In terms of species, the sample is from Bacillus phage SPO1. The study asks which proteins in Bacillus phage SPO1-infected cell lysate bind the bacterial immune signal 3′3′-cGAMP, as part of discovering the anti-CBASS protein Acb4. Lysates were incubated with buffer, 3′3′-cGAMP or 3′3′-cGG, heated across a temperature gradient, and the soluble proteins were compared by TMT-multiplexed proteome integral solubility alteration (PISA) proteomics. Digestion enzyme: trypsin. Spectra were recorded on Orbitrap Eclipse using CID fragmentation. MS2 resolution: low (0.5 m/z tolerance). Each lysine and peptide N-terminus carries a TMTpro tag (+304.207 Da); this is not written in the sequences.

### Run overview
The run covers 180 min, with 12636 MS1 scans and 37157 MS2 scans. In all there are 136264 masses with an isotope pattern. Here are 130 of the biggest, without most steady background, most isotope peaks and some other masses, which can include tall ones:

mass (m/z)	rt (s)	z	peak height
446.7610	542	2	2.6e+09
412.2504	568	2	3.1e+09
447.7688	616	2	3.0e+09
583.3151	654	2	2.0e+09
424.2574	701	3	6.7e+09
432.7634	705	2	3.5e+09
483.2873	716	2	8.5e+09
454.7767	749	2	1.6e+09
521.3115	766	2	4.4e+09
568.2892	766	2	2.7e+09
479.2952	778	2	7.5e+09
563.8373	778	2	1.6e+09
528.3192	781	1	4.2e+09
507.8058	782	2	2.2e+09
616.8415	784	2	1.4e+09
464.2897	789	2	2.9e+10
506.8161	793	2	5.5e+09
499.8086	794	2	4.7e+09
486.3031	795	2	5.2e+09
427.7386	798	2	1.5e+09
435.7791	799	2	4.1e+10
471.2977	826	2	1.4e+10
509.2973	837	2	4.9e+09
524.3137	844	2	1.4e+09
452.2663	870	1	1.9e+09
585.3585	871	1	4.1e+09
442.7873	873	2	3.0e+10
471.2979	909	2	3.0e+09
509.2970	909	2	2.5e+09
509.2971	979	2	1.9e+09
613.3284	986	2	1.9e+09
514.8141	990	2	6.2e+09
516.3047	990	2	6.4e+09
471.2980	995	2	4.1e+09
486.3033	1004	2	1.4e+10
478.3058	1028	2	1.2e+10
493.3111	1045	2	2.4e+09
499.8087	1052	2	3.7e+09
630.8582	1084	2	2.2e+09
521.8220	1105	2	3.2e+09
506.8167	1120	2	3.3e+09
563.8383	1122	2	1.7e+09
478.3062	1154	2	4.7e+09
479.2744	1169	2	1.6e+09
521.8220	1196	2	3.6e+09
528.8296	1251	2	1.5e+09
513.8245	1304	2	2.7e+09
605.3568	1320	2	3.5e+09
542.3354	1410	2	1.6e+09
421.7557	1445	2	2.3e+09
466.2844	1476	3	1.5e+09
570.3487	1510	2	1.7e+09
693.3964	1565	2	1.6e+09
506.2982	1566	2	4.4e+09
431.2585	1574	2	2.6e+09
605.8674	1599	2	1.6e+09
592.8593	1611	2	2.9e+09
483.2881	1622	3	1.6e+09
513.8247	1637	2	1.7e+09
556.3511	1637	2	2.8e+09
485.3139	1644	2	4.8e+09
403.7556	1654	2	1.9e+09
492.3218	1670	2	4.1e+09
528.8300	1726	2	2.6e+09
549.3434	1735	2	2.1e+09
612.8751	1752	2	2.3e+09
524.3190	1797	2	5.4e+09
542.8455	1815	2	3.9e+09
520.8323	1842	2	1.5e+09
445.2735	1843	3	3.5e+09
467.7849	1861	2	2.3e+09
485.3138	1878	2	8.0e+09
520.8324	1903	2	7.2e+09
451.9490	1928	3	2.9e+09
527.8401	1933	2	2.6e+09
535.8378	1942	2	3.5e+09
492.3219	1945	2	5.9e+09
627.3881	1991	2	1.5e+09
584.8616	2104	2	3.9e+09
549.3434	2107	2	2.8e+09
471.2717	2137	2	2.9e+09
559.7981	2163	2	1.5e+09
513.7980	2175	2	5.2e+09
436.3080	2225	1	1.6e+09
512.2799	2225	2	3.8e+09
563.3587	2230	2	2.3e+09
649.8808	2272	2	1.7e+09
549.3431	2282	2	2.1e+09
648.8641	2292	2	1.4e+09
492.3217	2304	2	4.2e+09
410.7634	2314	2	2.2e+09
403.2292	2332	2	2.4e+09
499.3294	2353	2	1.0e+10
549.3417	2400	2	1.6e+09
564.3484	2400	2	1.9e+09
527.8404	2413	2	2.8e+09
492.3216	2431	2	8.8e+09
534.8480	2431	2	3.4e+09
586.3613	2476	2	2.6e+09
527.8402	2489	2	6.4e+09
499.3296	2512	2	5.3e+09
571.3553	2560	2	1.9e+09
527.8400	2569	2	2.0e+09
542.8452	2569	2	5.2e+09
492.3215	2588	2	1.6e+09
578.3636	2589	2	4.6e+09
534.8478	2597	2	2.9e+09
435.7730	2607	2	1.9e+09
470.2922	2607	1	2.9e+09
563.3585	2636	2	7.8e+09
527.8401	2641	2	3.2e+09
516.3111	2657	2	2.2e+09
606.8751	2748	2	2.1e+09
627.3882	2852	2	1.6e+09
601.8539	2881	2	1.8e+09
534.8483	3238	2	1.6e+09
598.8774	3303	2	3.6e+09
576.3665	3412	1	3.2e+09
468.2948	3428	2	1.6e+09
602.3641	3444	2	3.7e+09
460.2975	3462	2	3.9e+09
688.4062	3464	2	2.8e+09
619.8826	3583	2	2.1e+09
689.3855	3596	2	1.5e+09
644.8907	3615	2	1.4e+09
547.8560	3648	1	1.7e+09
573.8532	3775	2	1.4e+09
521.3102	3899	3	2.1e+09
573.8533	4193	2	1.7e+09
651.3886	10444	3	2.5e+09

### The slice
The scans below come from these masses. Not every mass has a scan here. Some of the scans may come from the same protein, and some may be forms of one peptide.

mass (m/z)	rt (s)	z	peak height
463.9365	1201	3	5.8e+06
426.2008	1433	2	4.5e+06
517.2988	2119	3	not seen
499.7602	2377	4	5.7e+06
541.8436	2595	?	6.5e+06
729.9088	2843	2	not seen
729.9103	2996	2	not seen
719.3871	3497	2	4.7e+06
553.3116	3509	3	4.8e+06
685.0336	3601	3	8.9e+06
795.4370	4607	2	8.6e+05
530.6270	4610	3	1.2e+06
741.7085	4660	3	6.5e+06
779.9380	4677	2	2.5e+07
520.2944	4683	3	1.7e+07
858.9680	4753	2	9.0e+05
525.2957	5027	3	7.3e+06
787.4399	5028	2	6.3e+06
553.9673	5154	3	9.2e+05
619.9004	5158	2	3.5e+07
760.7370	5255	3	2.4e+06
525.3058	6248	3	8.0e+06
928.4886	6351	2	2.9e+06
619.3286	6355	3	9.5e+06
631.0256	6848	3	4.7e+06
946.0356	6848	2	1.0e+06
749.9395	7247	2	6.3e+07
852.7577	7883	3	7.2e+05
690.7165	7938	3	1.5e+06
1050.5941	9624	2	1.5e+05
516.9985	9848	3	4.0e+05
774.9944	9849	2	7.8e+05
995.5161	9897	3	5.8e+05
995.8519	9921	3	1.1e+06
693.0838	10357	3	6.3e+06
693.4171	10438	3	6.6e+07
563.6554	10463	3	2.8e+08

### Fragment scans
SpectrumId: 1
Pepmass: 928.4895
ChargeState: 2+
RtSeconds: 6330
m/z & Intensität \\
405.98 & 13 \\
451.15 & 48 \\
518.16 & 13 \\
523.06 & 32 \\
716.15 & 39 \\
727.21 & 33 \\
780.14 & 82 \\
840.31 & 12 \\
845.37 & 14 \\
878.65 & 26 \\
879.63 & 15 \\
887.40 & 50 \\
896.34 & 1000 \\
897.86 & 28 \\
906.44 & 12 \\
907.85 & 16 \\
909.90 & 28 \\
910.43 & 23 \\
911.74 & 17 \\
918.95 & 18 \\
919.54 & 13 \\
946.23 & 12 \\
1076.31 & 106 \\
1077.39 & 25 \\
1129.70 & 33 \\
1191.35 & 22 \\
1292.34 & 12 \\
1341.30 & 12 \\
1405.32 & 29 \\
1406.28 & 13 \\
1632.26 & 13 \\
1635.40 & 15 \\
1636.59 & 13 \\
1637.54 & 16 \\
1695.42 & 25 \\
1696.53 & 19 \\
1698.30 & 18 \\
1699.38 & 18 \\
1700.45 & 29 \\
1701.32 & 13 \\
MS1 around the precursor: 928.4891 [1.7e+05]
Fragment matches:
y1: 451.15
y3: 727.21
b4: 780.14
y6: 1076.31
y6+i: 1077.39
y7: 1191.35
b8: 1292.34
b9: 1405.32
b9+i: 1406.28
Ranking:
1) NVM(+15.99)DGYEYLK (confidence 0.90)

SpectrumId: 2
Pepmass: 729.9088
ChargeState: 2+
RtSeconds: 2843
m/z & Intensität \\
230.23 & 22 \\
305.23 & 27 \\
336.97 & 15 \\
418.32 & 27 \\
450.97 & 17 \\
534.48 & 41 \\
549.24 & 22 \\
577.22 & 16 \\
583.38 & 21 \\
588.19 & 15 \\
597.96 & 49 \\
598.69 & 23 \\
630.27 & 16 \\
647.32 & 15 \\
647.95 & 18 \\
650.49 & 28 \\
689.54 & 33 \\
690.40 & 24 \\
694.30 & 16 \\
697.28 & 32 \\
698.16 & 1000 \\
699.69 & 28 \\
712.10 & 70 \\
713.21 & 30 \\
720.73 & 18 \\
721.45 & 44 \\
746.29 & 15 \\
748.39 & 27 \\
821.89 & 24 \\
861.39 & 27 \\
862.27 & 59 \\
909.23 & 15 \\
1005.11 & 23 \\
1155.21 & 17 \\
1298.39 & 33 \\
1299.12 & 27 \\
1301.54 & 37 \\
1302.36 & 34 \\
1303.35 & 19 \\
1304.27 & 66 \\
Fragment matches:
b3-NH3: 630.27
b3: 647.32
b4: 746.29
b5: 861.39
Ranking:
1) NEVVDM(+15.99)K (confidence 0.90)

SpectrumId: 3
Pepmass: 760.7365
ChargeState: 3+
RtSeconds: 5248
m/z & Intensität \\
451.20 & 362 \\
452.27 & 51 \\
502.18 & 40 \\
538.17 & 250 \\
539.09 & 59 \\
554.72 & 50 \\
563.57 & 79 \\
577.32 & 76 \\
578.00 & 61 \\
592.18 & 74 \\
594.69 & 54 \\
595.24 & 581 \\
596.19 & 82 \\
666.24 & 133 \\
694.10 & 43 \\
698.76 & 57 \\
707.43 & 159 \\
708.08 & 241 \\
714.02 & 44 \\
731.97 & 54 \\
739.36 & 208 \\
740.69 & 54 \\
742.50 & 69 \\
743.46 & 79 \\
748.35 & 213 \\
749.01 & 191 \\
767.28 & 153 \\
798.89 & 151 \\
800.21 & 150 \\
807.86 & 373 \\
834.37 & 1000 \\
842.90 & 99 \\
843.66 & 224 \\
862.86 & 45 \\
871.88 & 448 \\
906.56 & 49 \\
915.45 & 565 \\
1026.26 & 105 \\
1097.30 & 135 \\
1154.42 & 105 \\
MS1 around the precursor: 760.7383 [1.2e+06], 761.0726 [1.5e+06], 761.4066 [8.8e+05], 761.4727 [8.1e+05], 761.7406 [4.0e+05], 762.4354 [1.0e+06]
Fragment matches:
y1: 451.20
y1+i: 452.27
y2: 538.17
y8-H2O²⁺: 554.72
y8²⁺: 563.57
y9²⁺: 592.18
y3: 595.24
y3+i: 596.19
y4: 666.24
b11-H2O²⁺: 698.76
b11²⁺: 708.08
y12²⁺: 740.69
b12-H2O²⁺: 748.35
y5: 767.28
b13-H2O²⁺: 798.89
b5: 800.21
b13²⁺: 807.86
b14-H2O²⁺: 834.37
b14²⁺: 843.66
b15²⁺ or y15²⁺: 871.88
b16²⁺: 915.45
b7: 1026.26
b8: 1097.30
b9: 1154.42
Ranking:
1) YASSSPEAGPYVTAGSK (confidence 0.99)

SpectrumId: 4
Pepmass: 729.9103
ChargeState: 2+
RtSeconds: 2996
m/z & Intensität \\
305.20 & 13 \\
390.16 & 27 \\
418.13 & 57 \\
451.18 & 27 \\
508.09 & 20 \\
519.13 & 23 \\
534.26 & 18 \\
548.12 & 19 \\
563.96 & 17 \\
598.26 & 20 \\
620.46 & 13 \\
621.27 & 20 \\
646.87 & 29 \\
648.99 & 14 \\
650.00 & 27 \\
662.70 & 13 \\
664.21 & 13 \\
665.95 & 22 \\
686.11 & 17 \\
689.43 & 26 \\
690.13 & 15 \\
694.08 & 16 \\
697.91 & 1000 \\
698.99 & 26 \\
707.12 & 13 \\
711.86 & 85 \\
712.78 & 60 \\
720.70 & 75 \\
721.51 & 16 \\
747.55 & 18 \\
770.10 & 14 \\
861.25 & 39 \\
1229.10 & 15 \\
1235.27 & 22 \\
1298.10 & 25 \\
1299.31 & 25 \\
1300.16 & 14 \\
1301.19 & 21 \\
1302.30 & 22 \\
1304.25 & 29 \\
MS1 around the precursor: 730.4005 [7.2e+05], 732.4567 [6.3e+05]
Fragment matches:
y1: 451.18
y2: 598.26
p-H2O²⁺: 720.70
b5: 861.25
Ranking:
1) NEVVDM(+15.99)K (confidence 0.90)

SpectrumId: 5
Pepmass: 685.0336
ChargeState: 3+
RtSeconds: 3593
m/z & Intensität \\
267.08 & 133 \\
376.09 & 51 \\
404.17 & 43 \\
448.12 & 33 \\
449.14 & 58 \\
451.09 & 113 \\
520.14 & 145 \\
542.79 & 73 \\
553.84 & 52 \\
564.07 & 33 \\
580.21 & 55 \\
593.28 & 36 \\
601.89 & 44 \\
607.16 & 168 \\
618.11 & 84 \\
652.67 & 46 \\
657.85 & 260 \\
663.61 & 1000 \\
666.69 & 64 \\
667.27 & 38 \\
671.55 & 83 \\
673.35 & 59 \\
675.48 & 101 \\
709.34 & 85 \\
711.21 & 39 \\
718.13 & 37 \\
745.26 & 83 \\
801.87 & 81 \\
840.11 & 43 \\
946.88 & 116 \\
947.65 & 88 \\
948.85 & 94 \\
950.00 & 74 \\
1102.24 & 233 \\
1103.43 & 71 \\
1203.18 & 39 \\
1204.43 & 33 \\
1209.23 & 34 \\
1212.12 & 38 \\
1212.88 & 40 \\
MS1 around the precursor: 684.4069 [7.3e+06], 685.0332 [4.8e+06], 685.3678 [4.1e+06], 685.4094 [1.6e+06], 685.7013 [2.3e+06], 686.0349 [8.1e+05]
Fragment matches:
a1: 376.09
b1: 404.17
y1: 451.09
b7²⁺: 542.79
y6²⁺: 553.84
y2: 564.07
b8²⁺: 607.16
b3: 618.11
b9-NH3²⁺: 663.61
b9²⁺: 671.55
y9-H2O²⁺: 709.34
y3: 711.21
b10²⁺: 745.26
b11²⁺: 801.87
y4: 840.11
Ranking:
1) VVDQSNHEEM(+15.99)LK (confidence 0.99)

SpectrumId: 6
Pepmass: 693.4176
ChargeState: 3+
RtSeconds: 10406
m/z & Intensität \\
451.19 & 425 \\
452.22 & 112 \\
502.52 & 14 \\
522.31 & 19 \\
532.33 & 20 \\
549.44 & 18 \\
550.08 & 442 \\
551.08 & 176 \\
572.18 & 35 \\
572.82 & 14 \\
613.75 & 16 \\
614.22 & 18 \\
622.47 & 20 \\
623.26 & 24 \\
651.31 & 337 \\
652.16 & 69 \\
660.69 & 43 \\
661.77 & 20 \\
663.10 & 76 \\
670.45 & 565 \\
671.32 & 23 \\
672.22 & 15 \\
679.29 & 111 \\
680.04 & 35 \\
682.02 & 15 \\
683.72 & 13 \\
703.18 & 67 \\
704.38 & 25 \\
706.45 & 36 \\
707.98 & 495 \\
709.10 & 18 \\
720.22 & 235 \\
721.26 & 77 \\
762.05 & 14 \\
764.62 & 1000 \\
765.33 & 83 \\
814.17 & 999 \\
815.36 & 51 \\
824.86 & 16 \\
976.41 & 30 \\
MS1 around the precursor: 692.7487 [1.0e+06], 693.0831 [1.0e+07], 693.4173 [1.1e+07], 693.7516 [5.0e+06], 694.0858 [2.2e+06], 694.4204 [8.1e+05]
Fragment matches:
y1: 451.19
y1+i: 452.22
y2: 550.08
y2+i: 551.08
b8²⁺: 572.18
y3: 663.10
b10-H2O²⁺: 670.45
b10²⁺: 679.29
b4: 703.18
b4+i: 704.38
b11²⁺: 707.98
y4: 720.22
y4+i: 721.26
b12²⁺: 764.62
b13²⁺: 814.17
Ranking:
1) GELVPDEVTIGIVK with an M+1 precursor (confidence 0.90)

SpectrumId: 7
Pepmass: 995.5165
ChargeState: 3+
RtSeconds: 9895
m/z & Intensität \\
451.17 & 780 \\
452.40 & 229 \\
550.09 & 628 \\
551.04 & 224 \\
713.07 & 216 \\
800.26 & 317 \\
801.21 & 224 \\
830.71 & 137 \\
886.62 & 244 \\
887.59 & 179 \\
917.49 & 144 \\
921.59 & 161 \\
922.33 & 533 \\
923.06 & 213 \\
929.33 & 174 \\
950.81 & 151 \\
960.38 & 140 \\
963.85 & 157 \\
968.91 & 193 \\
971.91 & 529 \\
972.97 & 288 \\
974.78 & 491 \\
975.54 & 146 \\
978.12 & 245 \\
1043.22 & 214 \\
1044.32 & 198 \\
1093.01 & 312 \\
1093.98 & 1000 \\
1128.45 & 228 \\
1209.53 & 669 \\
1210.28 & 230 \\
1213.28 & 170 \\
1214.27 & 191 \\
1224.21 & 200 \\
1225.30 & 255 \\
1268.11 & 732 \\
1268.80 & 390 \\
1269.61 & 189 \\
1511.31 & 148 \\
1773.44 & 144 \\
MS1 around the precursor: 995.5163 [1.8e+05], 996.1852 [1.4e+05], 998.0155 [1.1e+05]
Fragment matches:
y1: 451.17
y2: 550.09
y2+i: 551.04
y3: 713.07
y4: 800.26
b13²⁺: 886.62
b14²⁺: 922.33
y5: 929.33
b15²⁺ or y15-H2O²⁺: 971.91
y6: 1043.22
b17²⁺: 1093.01
y8: 1213.28
b8: 1224.21
b20²⁺: 1268.11
b11: 1511.31
Ranking:
1) EQYGLESIDTAM(+15.99)IAVNESYVK (confidence 0.90)

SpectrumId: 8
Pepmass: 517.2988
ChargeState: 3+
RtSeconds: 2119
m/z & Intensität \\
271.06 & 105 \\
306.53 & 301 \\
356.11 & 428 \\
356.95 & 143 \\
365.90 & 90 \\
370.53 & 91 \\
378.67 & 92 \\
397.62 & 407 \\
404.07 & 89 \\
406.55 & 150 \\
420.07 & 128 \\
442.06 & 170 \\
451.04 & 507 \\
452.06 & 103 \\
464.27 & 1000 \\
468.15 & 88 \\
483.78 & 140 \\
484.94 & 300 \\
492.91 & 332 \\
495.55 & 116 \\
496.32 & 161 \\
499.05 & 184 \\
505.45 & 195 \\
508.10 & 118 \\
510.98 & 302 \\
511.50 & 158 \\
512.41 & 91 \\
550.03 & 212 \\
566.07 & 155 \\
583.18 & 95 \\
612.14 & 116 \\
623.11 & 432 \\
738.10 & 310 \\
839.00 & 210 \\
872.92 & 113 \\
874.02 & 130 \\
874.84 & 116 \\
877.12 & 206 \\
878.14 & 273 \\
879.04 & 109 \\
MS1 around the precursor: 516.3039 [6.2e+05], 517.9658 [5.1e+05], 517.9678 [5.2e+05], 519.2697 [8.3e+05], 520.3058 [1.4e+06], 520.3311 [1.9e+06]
Fragment matches:
b2²⁺: 271.06
b3²⁺: 306.53
b4²⁺: 356.11
b5-H2O²⁺: 397.62
b5²⁺: 406.55
y5²⁺: 420.07
b1: 442.06
y1: 451.04
y1+i: 452.06
b6²⁺: 464.27
b7-H2O²⁺: 483.78
b7²⁺: 492.91
p-H2O³⁺: 510.98
b8²⁺: 550.03
y2: 566.07
b3: 612.14
y3: 623.11
y4: 738.10
Ranking:
1) HVAVTDGDK (confidence 0.99)

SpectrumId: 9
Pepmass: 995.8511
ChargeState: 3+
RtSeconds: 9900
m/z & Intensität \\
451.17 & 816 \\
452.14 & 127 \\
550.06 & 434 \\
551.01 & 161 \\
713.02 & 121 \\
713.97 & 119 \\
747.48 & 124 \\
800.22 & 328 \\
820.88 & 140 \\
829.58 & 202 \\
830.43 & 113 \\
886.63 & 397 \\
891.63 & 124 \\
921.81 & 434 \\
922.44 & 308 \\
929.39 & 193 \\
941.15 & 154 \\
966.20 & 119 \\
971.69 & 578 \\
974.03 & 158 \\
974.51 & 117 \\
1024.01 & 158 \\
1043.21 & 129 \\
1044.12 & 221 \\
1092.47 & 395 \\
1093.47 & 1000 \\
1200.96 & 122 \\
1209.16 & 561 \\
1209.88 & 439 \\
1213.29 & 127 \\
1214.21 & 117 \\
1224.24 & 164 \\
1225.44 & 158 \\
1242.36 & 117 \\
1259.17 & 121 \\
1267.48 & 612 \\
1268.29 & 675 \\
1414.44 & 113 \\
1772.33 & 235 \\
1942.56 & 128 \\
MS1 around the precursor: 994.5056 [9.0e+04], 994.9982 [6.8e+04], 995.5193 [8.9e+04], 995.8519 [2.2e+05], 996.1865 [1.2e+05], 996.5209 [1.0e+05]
Fragment matches:
y1: 451.17
y1+i: 452.14
y2: 550.06
y2+i: 551.01
y3: 713.02
b11-H2O²⁺: 747.48
y4: 800.22
b12-H2O²⁺: 820.88
b12²⁺: 829.58
b13²⁺: 886.63
b14²⁺: 921.81
y5: 929.39
b15²⁺: 971.69
y6: 1043.21
b19-H2O²⁺: 1209.16
y8: 1213.29
y8+i: 1214.21
b8: 1224.24
b8+i: 1225.44
b20²⁺: 1267.48
Ranking:
1) EQYGLESIDTAM(+15.99)IAVNESYVK with an M+1 precursor (confidence 0.90)

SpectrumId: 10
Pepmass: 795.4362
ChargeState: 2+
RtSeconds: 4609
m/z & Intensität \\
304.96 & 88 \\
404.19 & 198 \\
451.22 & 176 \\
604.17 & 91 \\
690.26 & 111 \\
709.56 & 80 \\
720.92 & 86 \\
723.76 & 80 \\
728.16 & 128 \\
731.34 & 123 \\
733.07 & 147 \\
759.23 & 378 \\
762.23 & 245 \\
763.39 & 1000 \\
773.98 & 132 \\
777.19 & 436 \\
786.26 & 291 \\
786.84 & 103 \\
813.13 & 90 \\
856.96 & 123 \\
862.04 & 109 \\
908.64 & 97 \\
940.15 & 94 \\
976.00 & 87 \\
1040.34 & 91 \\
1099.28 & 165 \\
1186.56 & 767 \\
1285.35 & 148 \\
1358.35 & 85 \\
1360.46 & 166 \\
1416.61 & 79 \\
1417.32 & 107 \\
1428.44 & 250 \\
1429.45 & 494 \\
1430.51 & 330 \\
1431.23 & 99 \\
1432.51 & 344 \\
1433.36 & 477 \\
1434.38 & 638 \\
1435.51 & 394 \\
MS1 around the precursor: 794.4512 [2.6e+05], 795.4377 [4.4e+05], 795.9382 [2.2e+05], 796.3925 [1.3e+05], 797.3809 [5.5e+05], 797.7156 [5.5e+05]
Fragment matches:
b1: 404.19
y1: 451.22
b3: 604.17
y3: 728.16
b4: 733.07
p-H2O²⁺: 786.26
y4: 856.96
b5: 862.04
y6: 1099.28
y7: 1186.56
Ranking:
1) VSLEENM(+31.99)K (confidence 0.90)

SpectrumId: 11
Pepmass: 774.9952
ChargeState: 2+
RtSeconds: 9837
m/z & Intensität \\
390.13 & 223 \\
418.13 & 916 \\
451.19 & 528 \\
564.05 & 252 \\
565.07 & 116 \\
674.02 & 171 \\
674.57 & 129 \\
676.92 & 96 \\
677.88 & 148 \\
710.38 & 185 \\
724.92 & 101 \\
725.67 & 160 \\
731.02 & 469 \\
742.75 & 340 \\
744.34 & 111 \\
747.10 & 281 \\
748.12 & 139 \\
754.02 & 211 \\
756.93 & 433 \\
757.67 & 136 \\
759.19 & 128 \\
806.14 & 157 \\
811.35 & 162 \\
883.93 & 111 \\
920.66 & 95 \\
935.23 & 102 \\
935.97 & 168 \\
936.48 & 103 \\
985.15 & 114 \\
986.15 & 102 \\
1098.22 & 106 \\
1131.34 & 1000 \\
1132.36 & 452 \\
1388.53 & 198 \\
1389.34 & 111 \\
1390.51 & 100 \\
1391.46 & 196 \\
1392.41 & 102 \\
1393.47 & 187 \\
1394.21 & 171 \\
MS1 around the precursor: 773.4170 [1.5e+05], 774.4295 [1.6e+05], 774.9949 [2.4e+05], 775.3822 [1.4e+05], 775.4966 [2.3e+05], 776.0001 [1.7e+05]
Fragment matches:
a1: 390.13
b1: 418.13
y1: 451.19
y2: 564.05
y2+i: 565.07
y4: 806.14
y5: 935.23
y7: 1131.34
y7+i: 1132.36
Ranking:
1) LPVEEIIK (confidence 0.98)

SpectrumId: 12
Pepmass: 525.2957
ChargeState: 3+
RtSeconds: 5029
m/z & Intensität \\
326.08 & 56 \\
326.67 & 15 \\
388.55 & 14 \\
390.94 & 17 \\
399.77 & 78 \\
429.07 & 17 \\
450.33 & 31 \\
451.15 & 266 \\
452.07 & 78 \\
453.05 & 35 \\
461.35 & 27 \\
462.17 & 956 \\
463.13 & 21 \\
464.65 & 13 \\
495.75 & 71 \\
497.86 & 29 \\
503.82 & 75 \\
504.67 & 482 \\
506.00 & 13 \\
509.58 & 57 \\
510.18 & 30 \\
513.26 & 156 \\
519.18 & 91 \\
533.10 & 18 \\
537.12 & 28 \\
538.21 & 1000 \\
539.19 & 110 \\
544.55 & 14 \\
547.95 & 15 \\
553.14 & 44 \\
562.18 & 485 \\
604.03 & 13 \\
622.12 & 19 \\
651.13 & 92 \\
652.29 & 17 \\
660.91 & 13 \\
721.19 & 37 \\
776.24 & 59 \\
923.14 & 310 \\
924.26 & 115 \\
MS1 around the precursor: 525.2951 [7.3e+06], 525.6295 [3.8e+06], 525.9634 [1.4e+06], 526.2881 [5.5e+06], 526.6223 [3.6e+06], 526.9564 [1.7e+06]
Fragment matches:
y3²⁺: 326.08
y4²⁺: 399.77
y1: 451.15
y1+i: 452.07
b6²⁺: 462.17
b7-H2O²⁺: 509.58
y2: 538.21
y2+i: 539.19
b8-H2O²⁺: 553.14
b8²⁺: 562.18
y3: 651.13
y3+i: 652.29
b5: 776.24
Ranking:
1) LDAGDM(+15.99)ISK (confidence 0.99)

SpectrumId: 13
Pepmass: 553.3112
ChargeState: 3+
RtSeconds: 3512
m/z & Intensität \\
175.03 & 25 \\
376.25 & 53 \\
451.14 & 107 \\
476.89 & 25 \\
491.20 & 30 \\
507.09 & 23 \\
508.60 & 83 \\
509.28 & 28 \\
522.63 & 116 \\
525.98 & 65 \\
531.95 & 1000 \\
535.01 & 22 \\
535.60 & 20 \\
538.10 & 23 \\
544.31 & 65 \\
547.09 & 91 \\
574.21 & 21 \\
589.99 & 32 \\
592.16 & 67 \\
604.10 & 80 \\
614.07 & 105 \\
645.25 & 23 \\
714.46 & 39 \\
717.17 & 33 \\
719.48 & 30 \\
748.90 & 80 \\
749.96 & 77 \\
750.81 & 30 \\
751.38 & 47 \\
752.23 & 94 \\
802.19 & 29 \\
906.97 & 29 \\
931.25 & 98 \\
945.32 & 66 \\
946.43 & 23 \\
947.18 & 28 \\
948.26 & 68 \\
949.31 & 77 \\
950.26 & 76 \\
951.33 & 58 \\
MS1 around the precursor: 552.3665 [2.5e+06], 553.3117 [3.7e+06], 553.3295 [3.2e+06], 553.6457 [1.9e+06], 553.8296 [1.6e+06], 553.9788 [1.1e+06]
Fragment matches:
y1: 451.14
y5²⁺: 507.09
b6²⁺: 522.63
b2: 531.95
p-H2O³⁺: 547.09
b7²⁺ or y7-H2O²⁺: 604.10
y2: 614.07
b3: 645.25
y3: 751.38
Ranking:
1) QVIM(+15.99)DHYK (confidence 0.98)

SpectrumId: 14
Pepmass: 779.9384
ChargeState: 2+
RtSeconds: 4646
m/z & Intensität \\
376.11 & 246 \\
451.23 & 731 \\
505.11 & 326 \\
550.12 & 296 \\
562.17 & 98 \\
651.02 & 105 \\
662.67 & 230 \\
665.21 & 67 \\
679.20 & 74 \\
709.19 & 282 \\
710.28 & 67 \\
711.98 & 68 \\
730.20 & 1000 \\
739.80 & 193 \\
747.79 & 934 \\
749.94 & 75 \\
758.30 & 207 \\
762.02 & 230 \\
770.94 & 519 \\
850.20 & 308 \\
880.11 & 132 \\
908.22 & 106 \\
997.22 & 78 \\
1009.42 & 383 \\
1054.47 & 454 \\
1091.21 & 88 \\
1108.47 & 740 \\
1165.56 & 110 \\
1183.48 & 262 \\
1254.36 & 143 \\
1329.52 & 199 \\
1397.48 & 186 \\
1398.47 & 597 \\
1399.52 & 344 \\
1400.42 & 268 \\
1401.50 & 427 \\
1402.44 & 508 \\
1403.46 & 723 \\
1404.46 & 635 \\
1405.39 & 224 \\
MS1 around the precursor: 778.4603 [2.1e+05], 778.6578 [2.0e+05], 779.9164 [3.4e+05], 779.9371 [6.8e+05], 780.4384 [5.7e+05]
Fragment matches:
b1: 376.11
y1: 451.23
b2: 505.11
y2: 550.12
b3: 562.17
y3: 679.20
b4: 709.19
b4+i: 710.28
p-H2O²⁺: 770.94
y5: 850.20
b7: 1009.42
y7: 1054.47
b8: 1108.47
y8-H2O: 1165.56
y8: 1183.48
Ranking:
1) AEGFGNEVK (confidence 0.99)

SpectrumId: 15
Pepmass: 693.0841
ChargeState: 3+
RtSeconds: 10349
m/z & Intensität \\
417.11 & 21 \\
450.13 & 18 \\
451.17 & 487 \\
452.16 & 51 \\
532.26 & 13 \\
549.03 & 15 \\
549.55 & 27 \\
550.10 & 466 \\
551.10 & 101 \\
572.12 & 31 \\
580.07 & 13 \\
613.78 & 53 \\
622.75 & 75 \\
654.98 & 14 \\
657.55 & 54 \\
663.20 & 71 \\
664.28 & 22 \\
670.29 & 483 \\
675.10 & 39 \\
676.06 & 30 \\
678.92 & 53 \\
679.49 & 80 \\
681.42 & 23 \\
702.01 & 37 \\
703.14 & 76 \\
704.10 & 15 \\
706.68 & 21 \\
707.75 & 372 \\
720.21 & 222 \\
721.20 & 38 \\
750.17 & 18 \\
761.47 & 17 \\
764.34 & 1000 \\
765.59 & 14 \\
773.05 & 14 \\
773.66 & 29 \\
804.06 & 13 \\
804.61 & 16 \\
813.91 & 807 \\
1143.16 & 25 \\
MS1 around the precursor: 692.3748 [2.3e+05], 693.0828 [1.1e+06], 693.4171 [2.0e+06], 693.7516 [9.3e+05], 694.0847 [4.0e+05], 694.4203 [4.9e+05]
Fragment matches:
y5²⁺: 417.11
y1: 451.17
y1+i: 452.16
y2: 550.10
y2+i: 551.10
b8²⁺: 572.12
b9-H2O²⁺: 613.78
b9²⁺: 622.75
y3: 663.20
y3+i: 664.28
b10-H2O²⁺: 670.29
b4: 703.14
b4+i: 704.10
b11²⁺: 707.75
y4: 720.21
y4+i: 721.20
b12²⁺: 764.34
b13²⁺: 813.91
Ranking:
1) GELVPDEVTIGIVK (confidence 0.99)

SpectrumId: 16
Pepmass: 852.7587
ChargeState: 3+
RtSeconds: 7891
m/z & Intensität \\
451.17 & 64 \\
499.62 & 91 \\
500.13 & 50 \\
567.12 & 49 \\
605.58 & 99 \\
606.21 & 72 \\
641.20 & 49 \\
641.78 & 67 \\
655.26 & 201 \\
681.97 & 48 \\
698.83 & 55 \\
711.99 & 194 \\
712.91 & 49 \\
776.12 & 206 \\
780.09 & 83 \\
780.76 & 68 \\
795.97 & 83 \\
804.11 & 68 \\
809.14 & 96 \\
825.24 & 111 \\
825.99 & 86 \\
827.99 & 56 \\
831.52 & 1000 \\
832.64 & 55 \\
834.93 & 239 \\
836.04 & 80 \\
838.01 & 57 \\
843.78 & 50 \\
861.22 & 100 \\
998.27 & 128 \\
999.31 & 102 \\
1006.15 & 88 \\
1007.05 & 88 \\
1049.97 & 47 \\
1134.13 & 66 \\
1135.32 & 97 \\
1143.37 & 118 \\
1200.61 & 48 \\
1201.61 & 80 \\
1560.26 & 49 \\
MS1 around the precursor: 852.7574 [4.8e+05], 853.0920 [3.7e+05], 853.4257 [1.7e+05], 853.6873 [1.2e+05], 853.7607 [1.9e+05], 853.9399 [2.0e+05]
Fragment matches:
b5²⁺: 499.62
b7²⁺: 605.58
b8²⁺: 655.26
b9²⁺: 711.99
b10²⁺: 776.12
y14²⁺: 780.09
b11²⁺: 804.11
b4: 861.22
b5: 998.27
b5+i: 999.31
y9: 1006.15
b16²⁺: 1049.97
b17²⁺: 1143.37
Ranking:
1) QWIEHPDVIQGGEM(+15.99)TGWPR (confidence 0.99)

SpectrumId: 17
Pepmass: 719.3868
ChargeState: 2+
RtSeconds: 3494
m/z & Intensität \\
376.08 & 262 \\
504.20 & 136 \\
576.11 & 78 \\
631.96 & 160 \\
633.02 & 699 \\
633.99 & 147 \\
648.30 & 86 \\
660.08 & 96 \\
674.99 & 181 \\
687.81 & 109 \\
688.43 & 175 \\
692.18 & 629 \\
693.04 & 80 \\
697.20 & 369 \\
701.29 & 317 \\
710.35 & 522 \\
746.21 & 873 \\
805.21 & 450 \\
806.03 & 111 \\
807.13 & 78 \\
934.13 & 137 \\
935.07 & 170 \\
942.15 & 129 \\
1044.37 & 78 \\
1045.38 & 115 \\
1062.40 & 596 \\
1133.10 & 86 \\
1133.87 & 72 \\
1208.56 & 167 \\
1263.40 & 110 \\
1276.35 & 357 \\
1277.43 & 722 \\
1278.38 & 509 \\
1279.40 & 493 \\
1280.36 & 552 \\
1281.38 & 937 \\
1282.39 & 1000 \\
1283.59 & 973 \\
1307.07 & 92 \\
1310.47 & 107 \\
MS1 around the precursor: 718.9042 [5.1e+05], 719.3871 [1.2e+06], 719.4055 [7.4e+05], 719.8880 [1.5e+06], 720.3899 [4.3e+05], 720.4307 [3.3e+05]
Fragment matches:
b1: 376.08
b2: 504.20
y6: 692.18
y6+i: 693.04
p-H2O²⁺: 710.35
b4: 746.21
y7: 805.21
y7+i: 806.03
y9-H2O: 1044.37
y9-NH3: 1045.38
y9: 1062.40
b9: 1263.40
Ranking:
1) AQEIPVTGM(+31.99)R (confidence 0.85)
2) something unlisted (confidence 0.15)

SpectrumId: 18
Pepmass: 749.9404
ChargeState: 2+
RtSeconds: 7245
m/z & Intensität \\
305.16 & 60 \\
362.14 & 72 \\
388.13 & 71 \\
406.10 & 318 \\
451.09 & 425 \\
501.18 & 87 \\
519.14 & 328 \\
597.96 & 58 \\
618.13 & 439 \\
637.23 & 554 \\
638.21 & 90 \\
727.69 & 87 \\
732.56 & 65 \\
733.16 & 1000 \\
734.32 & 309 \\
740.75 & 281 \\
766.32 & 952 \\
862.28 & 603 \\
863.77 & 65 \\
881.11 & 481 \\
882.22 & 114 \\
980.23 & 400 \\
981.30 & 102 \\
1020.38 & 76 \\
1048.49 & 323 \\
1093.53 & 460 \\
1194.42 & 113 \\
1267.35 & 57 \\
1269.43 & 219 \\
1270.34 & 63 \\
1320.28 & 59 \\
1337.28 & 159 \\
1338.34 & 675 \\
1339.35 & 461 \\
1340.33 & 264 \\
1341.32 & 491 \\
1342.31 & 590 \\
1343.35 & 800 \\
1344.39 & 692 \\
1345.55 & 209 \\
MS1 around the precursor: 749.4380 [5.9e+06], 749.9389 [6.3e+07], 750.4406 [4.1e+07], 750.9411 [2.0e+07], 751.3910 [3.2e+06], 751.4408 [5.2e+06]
Fragment matches:
b1: 406.10
y1: 451.09
b2-H2O: 501.18
b2: 519.14
b3: 618.13
y2: 637.23
y2+i: 638.21
b4: 733.16
b4+i: 734.32
p-H2O²⁺: 740.75
y3: 766.32
b5: 862.28
y4: 881.11
y4+i: 882.22
y5: 980.23
y5+i: 981.30
a6: 1020.38
b6: 1048.49
y6: 1093.53
Ranking:
1) TIVDEWK (confidence 0.99)

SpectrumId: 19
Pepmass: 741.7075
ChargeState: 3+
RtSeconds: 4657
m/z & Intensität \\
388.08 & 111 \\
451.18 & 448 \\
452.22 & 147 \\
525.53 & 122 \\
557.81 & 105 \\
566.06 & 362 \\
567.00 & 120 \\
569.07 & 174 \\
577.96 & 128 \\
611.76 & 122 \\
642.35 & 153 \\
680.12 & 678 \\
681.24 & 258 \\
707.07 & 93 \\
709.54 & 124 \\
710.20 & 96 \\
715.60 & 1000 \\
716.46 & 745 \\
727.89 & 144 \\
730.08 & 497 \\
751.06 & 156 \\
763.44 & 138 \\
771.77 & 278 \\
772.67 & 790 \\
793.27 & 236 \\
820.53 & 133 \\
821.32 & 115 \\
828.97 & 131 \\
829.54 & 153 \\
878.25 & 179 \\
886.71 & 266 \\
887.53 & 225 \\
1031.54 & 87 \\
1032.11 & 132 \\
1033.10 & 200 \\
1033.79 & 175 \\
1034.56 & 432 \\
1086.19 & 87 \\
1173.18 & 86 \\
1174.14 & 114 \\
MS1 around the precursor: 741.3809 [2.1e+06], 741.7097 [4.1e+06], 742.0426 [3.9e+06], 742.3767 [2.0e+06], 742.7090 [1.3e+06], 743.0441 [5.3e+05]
Fragment matches:
y1: 451.18
y1+i: 452.22
y6²⁺: 525.53
y2: 566.06
y2+i: 567.00
y7²⁺: 569.07
b9-H2O²⁺: 642.35
y3: 680.12
y3+i: 681.24
b10²⁺: 715.60
b4: 751.06
b11²⁺: 772.67
y4 or y11²⁺: 793.27
b12²⁺: 829.54
b7: 1086.19
b8: 1173.18
Ranking:
1) EM(+15.99)GLSM(+15.99)TSQELNDK (confidence 0.99)

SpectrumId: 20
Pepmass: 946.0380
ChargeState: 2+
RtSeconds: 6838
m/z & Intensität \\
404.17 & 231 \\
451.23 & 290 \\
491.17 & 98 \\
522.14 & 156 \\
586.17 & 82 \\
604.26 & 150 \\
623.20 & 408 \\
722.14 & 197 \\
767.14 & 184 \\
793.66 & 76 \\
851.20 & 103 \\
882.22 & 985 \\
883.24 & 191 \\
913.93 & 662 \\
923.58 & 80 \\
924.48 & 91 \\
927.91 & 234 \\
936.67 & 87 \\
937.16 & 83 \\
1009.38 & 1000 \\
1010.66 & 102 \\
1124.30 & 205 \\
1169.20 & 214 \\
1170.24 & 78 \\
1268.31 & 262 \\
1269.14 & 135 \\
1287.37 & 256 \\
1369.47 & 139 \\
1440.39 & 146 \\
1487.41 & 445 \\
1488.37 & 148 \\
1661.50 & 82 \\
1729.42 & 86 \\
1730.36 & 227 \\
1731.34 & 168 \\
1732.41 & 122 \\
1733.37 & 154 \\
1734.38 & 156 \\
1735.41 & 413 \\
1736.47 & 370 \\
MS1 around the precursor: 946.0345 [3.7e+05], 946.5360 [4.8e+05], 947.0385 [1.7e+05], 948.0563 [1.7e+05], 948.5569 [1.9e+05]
Fragment matches:
b1: 404.17
y1: 451.23
b2: 491.17
y2: 522.14
b3-H2O: 586.17
b3: 604.26
y3: 623.20
y4: 722.14
b4: 767.14
y5: 851.20
b5: 882.22
b5+i: 883.24
p-H2O²⁺: 936.67
y7: 1009.38
y8: 1124.30
b8: 1169.20
b8+i: 1170.24
b9: 1268.31
b9+i: 1269.14
y9: 1287.37
b10: 1369.47
b11: 1440.39
y11: 1487.41
y11+i: 1488.37
Ranking:
1) VSLYDGTEVTAK (confidence 0.99)

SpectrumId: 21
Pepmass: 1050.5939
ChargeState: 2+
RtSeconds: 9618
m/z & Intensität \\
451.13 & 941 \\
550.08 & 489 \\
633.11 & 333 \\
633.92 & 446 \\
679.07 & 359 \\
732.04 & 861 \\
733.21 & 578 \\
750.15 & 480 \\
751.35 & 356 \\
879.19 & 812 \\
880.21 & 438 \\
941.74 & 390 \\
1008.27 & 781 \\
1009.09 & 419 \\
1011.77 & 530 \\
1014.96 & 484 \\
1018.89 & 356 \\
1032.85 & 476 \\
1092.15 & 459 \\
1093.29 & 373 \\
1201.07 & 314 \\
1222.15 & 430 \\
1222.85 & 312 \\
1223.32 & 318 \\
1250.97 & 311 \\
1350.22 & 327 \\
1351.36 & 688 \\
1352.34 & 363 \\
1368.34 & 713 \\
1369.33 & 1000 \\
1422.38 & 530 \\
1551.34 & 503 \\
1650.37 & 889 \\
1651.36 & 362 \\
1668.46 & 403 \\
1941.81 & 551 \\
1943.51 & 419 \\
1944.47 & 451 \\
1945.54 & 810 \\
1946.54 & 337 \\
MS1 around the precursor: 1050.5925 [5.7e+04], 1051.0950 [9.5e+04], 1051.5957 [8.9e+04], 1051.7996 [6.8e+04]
Fragment matches:
y1: 451.13
y2: 550.08
b3: 633.11
y3: 679.07
b4: 732.04
y4: 750.15
b5: 879.19
b5+i: 880.21
b6: 1008.27
b6+i: 1009.09
y9: 1368.34
Ranking:
1) QEAVFETLQAEVK (confidence 0.99)

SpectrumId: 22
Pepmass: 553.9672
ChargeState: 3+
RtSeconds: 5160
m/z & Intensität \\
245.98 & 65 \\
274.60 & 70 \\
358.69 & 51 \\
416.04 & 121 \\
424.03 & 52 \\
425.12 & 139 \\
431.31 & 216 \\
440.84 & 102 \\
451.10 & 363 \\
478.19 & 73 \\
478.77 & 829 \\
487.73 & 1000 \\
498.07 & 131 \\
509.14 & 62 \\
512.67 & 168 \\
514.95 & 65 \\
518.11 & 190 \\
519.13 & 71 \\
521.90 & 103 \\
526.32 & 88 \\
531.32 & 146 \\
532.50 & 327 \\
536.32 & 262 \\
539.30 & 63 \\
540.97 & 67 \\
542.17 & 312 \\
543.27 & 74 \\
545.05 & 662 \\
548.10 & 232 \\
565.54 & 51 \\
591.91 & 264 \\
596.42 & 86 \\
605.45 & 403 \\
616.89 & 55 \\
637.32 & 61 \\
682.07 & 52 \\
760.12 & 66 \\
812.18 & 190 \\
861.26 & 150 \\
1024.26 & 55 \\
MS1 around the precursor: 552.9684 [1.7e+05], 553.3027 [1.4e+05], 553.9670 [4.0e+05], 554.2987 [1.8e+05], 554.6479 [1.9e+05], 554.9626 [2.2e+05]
Fragment matches: none
Ranking: none found

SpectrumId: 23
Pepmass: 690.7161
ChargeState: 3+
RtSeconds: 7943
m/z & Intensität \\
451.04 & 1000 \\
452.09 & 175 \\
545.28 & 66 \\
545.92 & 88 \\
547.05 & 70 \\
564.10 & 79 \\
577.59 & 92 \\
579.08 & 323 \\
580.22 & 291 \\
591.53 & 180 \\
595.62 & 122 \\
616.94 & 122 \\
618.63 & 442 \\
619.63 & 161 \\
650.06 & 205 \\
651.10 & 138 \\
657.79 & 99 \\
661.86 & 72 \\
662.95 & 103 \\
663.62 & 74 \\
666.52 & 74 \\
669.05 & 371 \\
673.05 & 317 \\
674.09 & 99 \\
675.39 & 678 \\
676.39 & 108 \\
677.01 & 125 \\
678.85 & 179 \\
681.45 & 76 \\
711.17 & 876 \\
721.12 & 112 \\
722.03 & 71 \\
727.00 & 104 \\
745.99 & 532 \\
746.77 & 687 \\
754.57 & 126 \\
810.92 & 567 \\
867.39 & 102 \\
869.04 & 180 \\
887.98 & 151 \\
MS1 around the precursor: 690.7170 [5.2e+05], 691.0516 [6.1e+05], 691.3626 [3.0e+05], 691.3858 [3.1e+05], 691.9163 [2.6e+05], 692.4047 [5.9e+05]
Fragment matches:
y1: 451.04
y1+i: 452.09
b7²⁺: 545.28
y2: 579.08
b8²⁺: 618.63
y3: 650.06
y9²⁺: 662.95
b9²⁺: 675.39
b10²⁺: 711.17
y4: 721.12
b11²⁺: 746.77
Ranking:
1) DVNLDEVM(+15.99)IAAQK (confidence 0.70)
2) something unlisted (confidence 0.30)

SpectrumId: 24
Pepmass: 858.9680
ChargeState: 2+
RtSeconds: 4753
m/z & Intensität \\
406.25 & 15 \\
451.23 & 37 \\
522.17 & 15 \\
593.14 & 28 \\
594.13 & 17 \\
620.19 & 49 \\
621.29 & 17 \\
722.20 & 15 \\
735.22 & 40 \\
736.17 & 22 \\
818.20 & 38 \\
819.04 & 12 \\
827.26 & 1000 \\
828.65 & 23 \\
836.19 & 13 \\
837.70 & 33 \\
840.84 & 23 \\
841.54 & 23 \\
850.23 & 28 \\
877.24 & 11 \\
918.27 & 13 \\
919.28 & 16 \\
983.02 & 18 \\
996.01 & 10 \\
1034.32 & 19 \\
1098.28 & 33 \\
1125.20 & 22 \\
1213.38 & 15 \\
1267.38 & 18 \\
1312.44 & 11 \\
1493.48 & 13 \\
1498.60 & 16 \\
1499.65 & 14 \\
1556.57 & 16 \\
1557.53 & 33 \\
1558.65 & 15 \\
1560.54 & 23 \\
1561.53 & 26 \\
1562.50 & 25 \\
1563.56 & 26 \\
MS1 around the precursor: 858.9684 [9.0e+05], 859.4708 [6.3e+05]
Fragment matches:
y1: 451.23
y2: 522.17
y3: 593.14
b3: 620.19
b3+i: 621.29
b4: 735.22
b4+i: 736.17
Ranking:
1) TVDDM(+15.99)IEAAK (confidence 0.90)

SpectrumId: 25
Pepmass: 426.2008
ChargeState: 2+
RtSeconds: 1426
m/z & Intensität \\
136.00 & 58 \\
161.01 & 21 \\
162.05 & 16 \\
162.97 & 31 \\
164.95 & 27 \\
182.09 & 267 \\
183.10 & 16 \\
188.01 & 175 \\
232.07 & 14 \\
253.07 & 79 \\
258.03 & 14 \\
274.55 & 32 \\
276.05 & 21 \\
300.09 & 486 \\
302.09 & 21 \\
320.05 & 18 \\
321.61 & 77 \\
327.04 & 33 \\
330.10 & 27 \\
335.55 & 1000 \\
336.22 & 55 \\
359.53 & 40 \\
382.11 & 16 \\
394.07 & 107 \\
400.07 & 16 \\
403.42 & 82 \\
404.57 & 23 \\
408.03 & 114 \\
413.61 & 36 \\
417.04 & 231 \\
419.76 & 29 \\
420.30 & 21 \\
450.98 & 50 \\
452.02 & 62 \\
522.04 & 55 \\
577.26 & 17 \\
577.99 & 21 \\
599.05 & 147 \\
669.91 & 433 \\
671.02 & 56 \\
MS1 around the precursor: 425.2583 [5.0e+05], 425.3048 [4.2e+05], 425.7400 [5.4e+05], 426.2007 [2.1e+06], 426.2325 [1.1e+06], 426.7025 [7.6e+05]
Fragment matches: none
Ranking: unassigned

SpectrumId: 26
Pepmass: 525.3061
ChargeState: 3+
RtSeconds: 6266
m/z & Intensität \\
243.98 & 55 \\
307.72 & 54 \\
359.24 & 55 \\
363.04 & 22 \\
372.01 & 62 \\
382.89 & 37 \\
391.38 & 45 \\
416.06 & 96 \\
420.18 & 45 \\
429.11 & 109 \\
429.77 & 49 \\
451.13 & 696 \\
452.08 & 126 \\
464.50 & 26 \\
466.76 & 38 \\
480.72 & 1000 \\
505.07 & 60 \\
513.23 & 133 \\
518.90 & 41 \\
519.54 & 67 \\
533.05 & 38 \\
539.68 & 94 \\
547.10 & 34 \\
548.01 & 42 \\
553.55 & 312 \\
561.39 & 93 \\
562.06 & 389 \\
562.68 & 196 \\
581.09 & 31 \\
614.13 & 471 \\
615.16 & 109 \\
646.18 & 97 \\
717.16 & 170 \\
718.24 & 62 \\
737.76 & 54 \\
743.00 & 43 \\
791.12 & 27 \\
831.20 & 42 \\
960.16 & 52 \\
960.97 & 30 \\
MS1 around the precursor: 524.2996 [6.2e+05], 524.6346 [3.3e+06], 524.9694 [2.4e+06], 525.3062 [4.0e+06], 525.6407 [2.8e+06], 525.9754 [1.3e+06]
Fragment matches:
b4²⁺: 359.24
y3²⁺: 372.01
b5²⁺: 416.06
y4²⁺: 429.11
y1: 451.13
y1+i: 452.08
y5²⁺: 464.50
b6²⁺: 480.72
a2: 505.07
b2: 533.05
b7-H2O²⁺: 553.55
b7²⁺: 562.06
y2: 614.13
y2+i: 615.16
b3: 646.18
b4: 717.16
b4+i: 718.24
b5: 831.20
Ranking:
1) DILANEYK (confidence 0.99)

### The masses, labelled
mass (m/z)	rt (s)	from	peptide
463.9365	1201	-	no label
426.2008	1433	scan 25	no label
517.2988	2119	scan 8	HVAVTDGDK
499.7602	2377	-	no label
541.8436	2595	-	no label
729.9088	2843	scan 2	NEVVDM(+15.99)K
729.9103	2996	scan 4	NEVVDM(+15.99)K
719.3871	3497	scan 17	AQEIPVTGM(+31.99)R
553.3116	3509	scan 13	QVIM(+15.99)DHYK
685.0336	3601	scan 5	VVDQSNHEEM(+15.99)LK
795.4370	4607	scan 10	VSLEENM(+31.99)K
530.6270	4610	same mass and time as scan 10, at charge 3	VSLEENM(+31.99)K
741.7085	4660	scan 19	EM(+15.99)GLSM(+15.99)TSQELNDK
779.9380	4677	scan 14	AEGFGNEVK
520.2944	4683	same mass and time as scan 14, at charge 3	AEGFGNEVK
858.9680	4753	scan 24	TVDDM(+15.99)IEAAK
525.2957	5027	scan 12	LDAGDM(+15.99)ISK
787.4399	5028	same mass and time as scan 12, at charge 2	LDAGDM(+15.99)ISK
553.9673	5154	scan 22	no label
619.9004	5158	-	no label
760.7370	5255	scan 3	YASSSPEAGPYVTAGSK
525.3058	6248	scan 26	DILANEYK
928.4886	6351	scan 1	NVM(+15.99)DGYEYLK
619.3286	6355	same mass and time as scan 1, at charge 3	NVM(+15.99)DGYEYLK
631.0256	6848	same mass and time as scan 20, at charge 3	VSLYDGTEVTAK
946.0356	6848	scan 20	VSLYDGTEVTAK
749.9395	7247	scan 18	TIVDEWK
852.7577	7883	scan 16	QWIEHPDVIQGGEM(+15.99)TGWPR
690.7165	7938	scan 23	DVNLDEVM(+15.99)IAAQK (uncertain)
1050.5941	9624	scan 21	QEAVFETLQAEVK
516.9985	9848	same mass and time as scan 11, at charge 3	LPVEEIIK
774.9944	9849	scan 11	LPVEEIIK
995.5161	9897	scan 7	EQYGLESIDTAM(+15.99)IAVNESYVK
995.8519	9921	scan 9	EQYGLESIDTAM(+15.99)IAVNESYVK with an M+1 precursor
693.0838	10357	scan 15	GELVPDEVTIGIVK
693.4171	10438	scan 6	GELVPDEVTIGIVK with an M+1 precursor
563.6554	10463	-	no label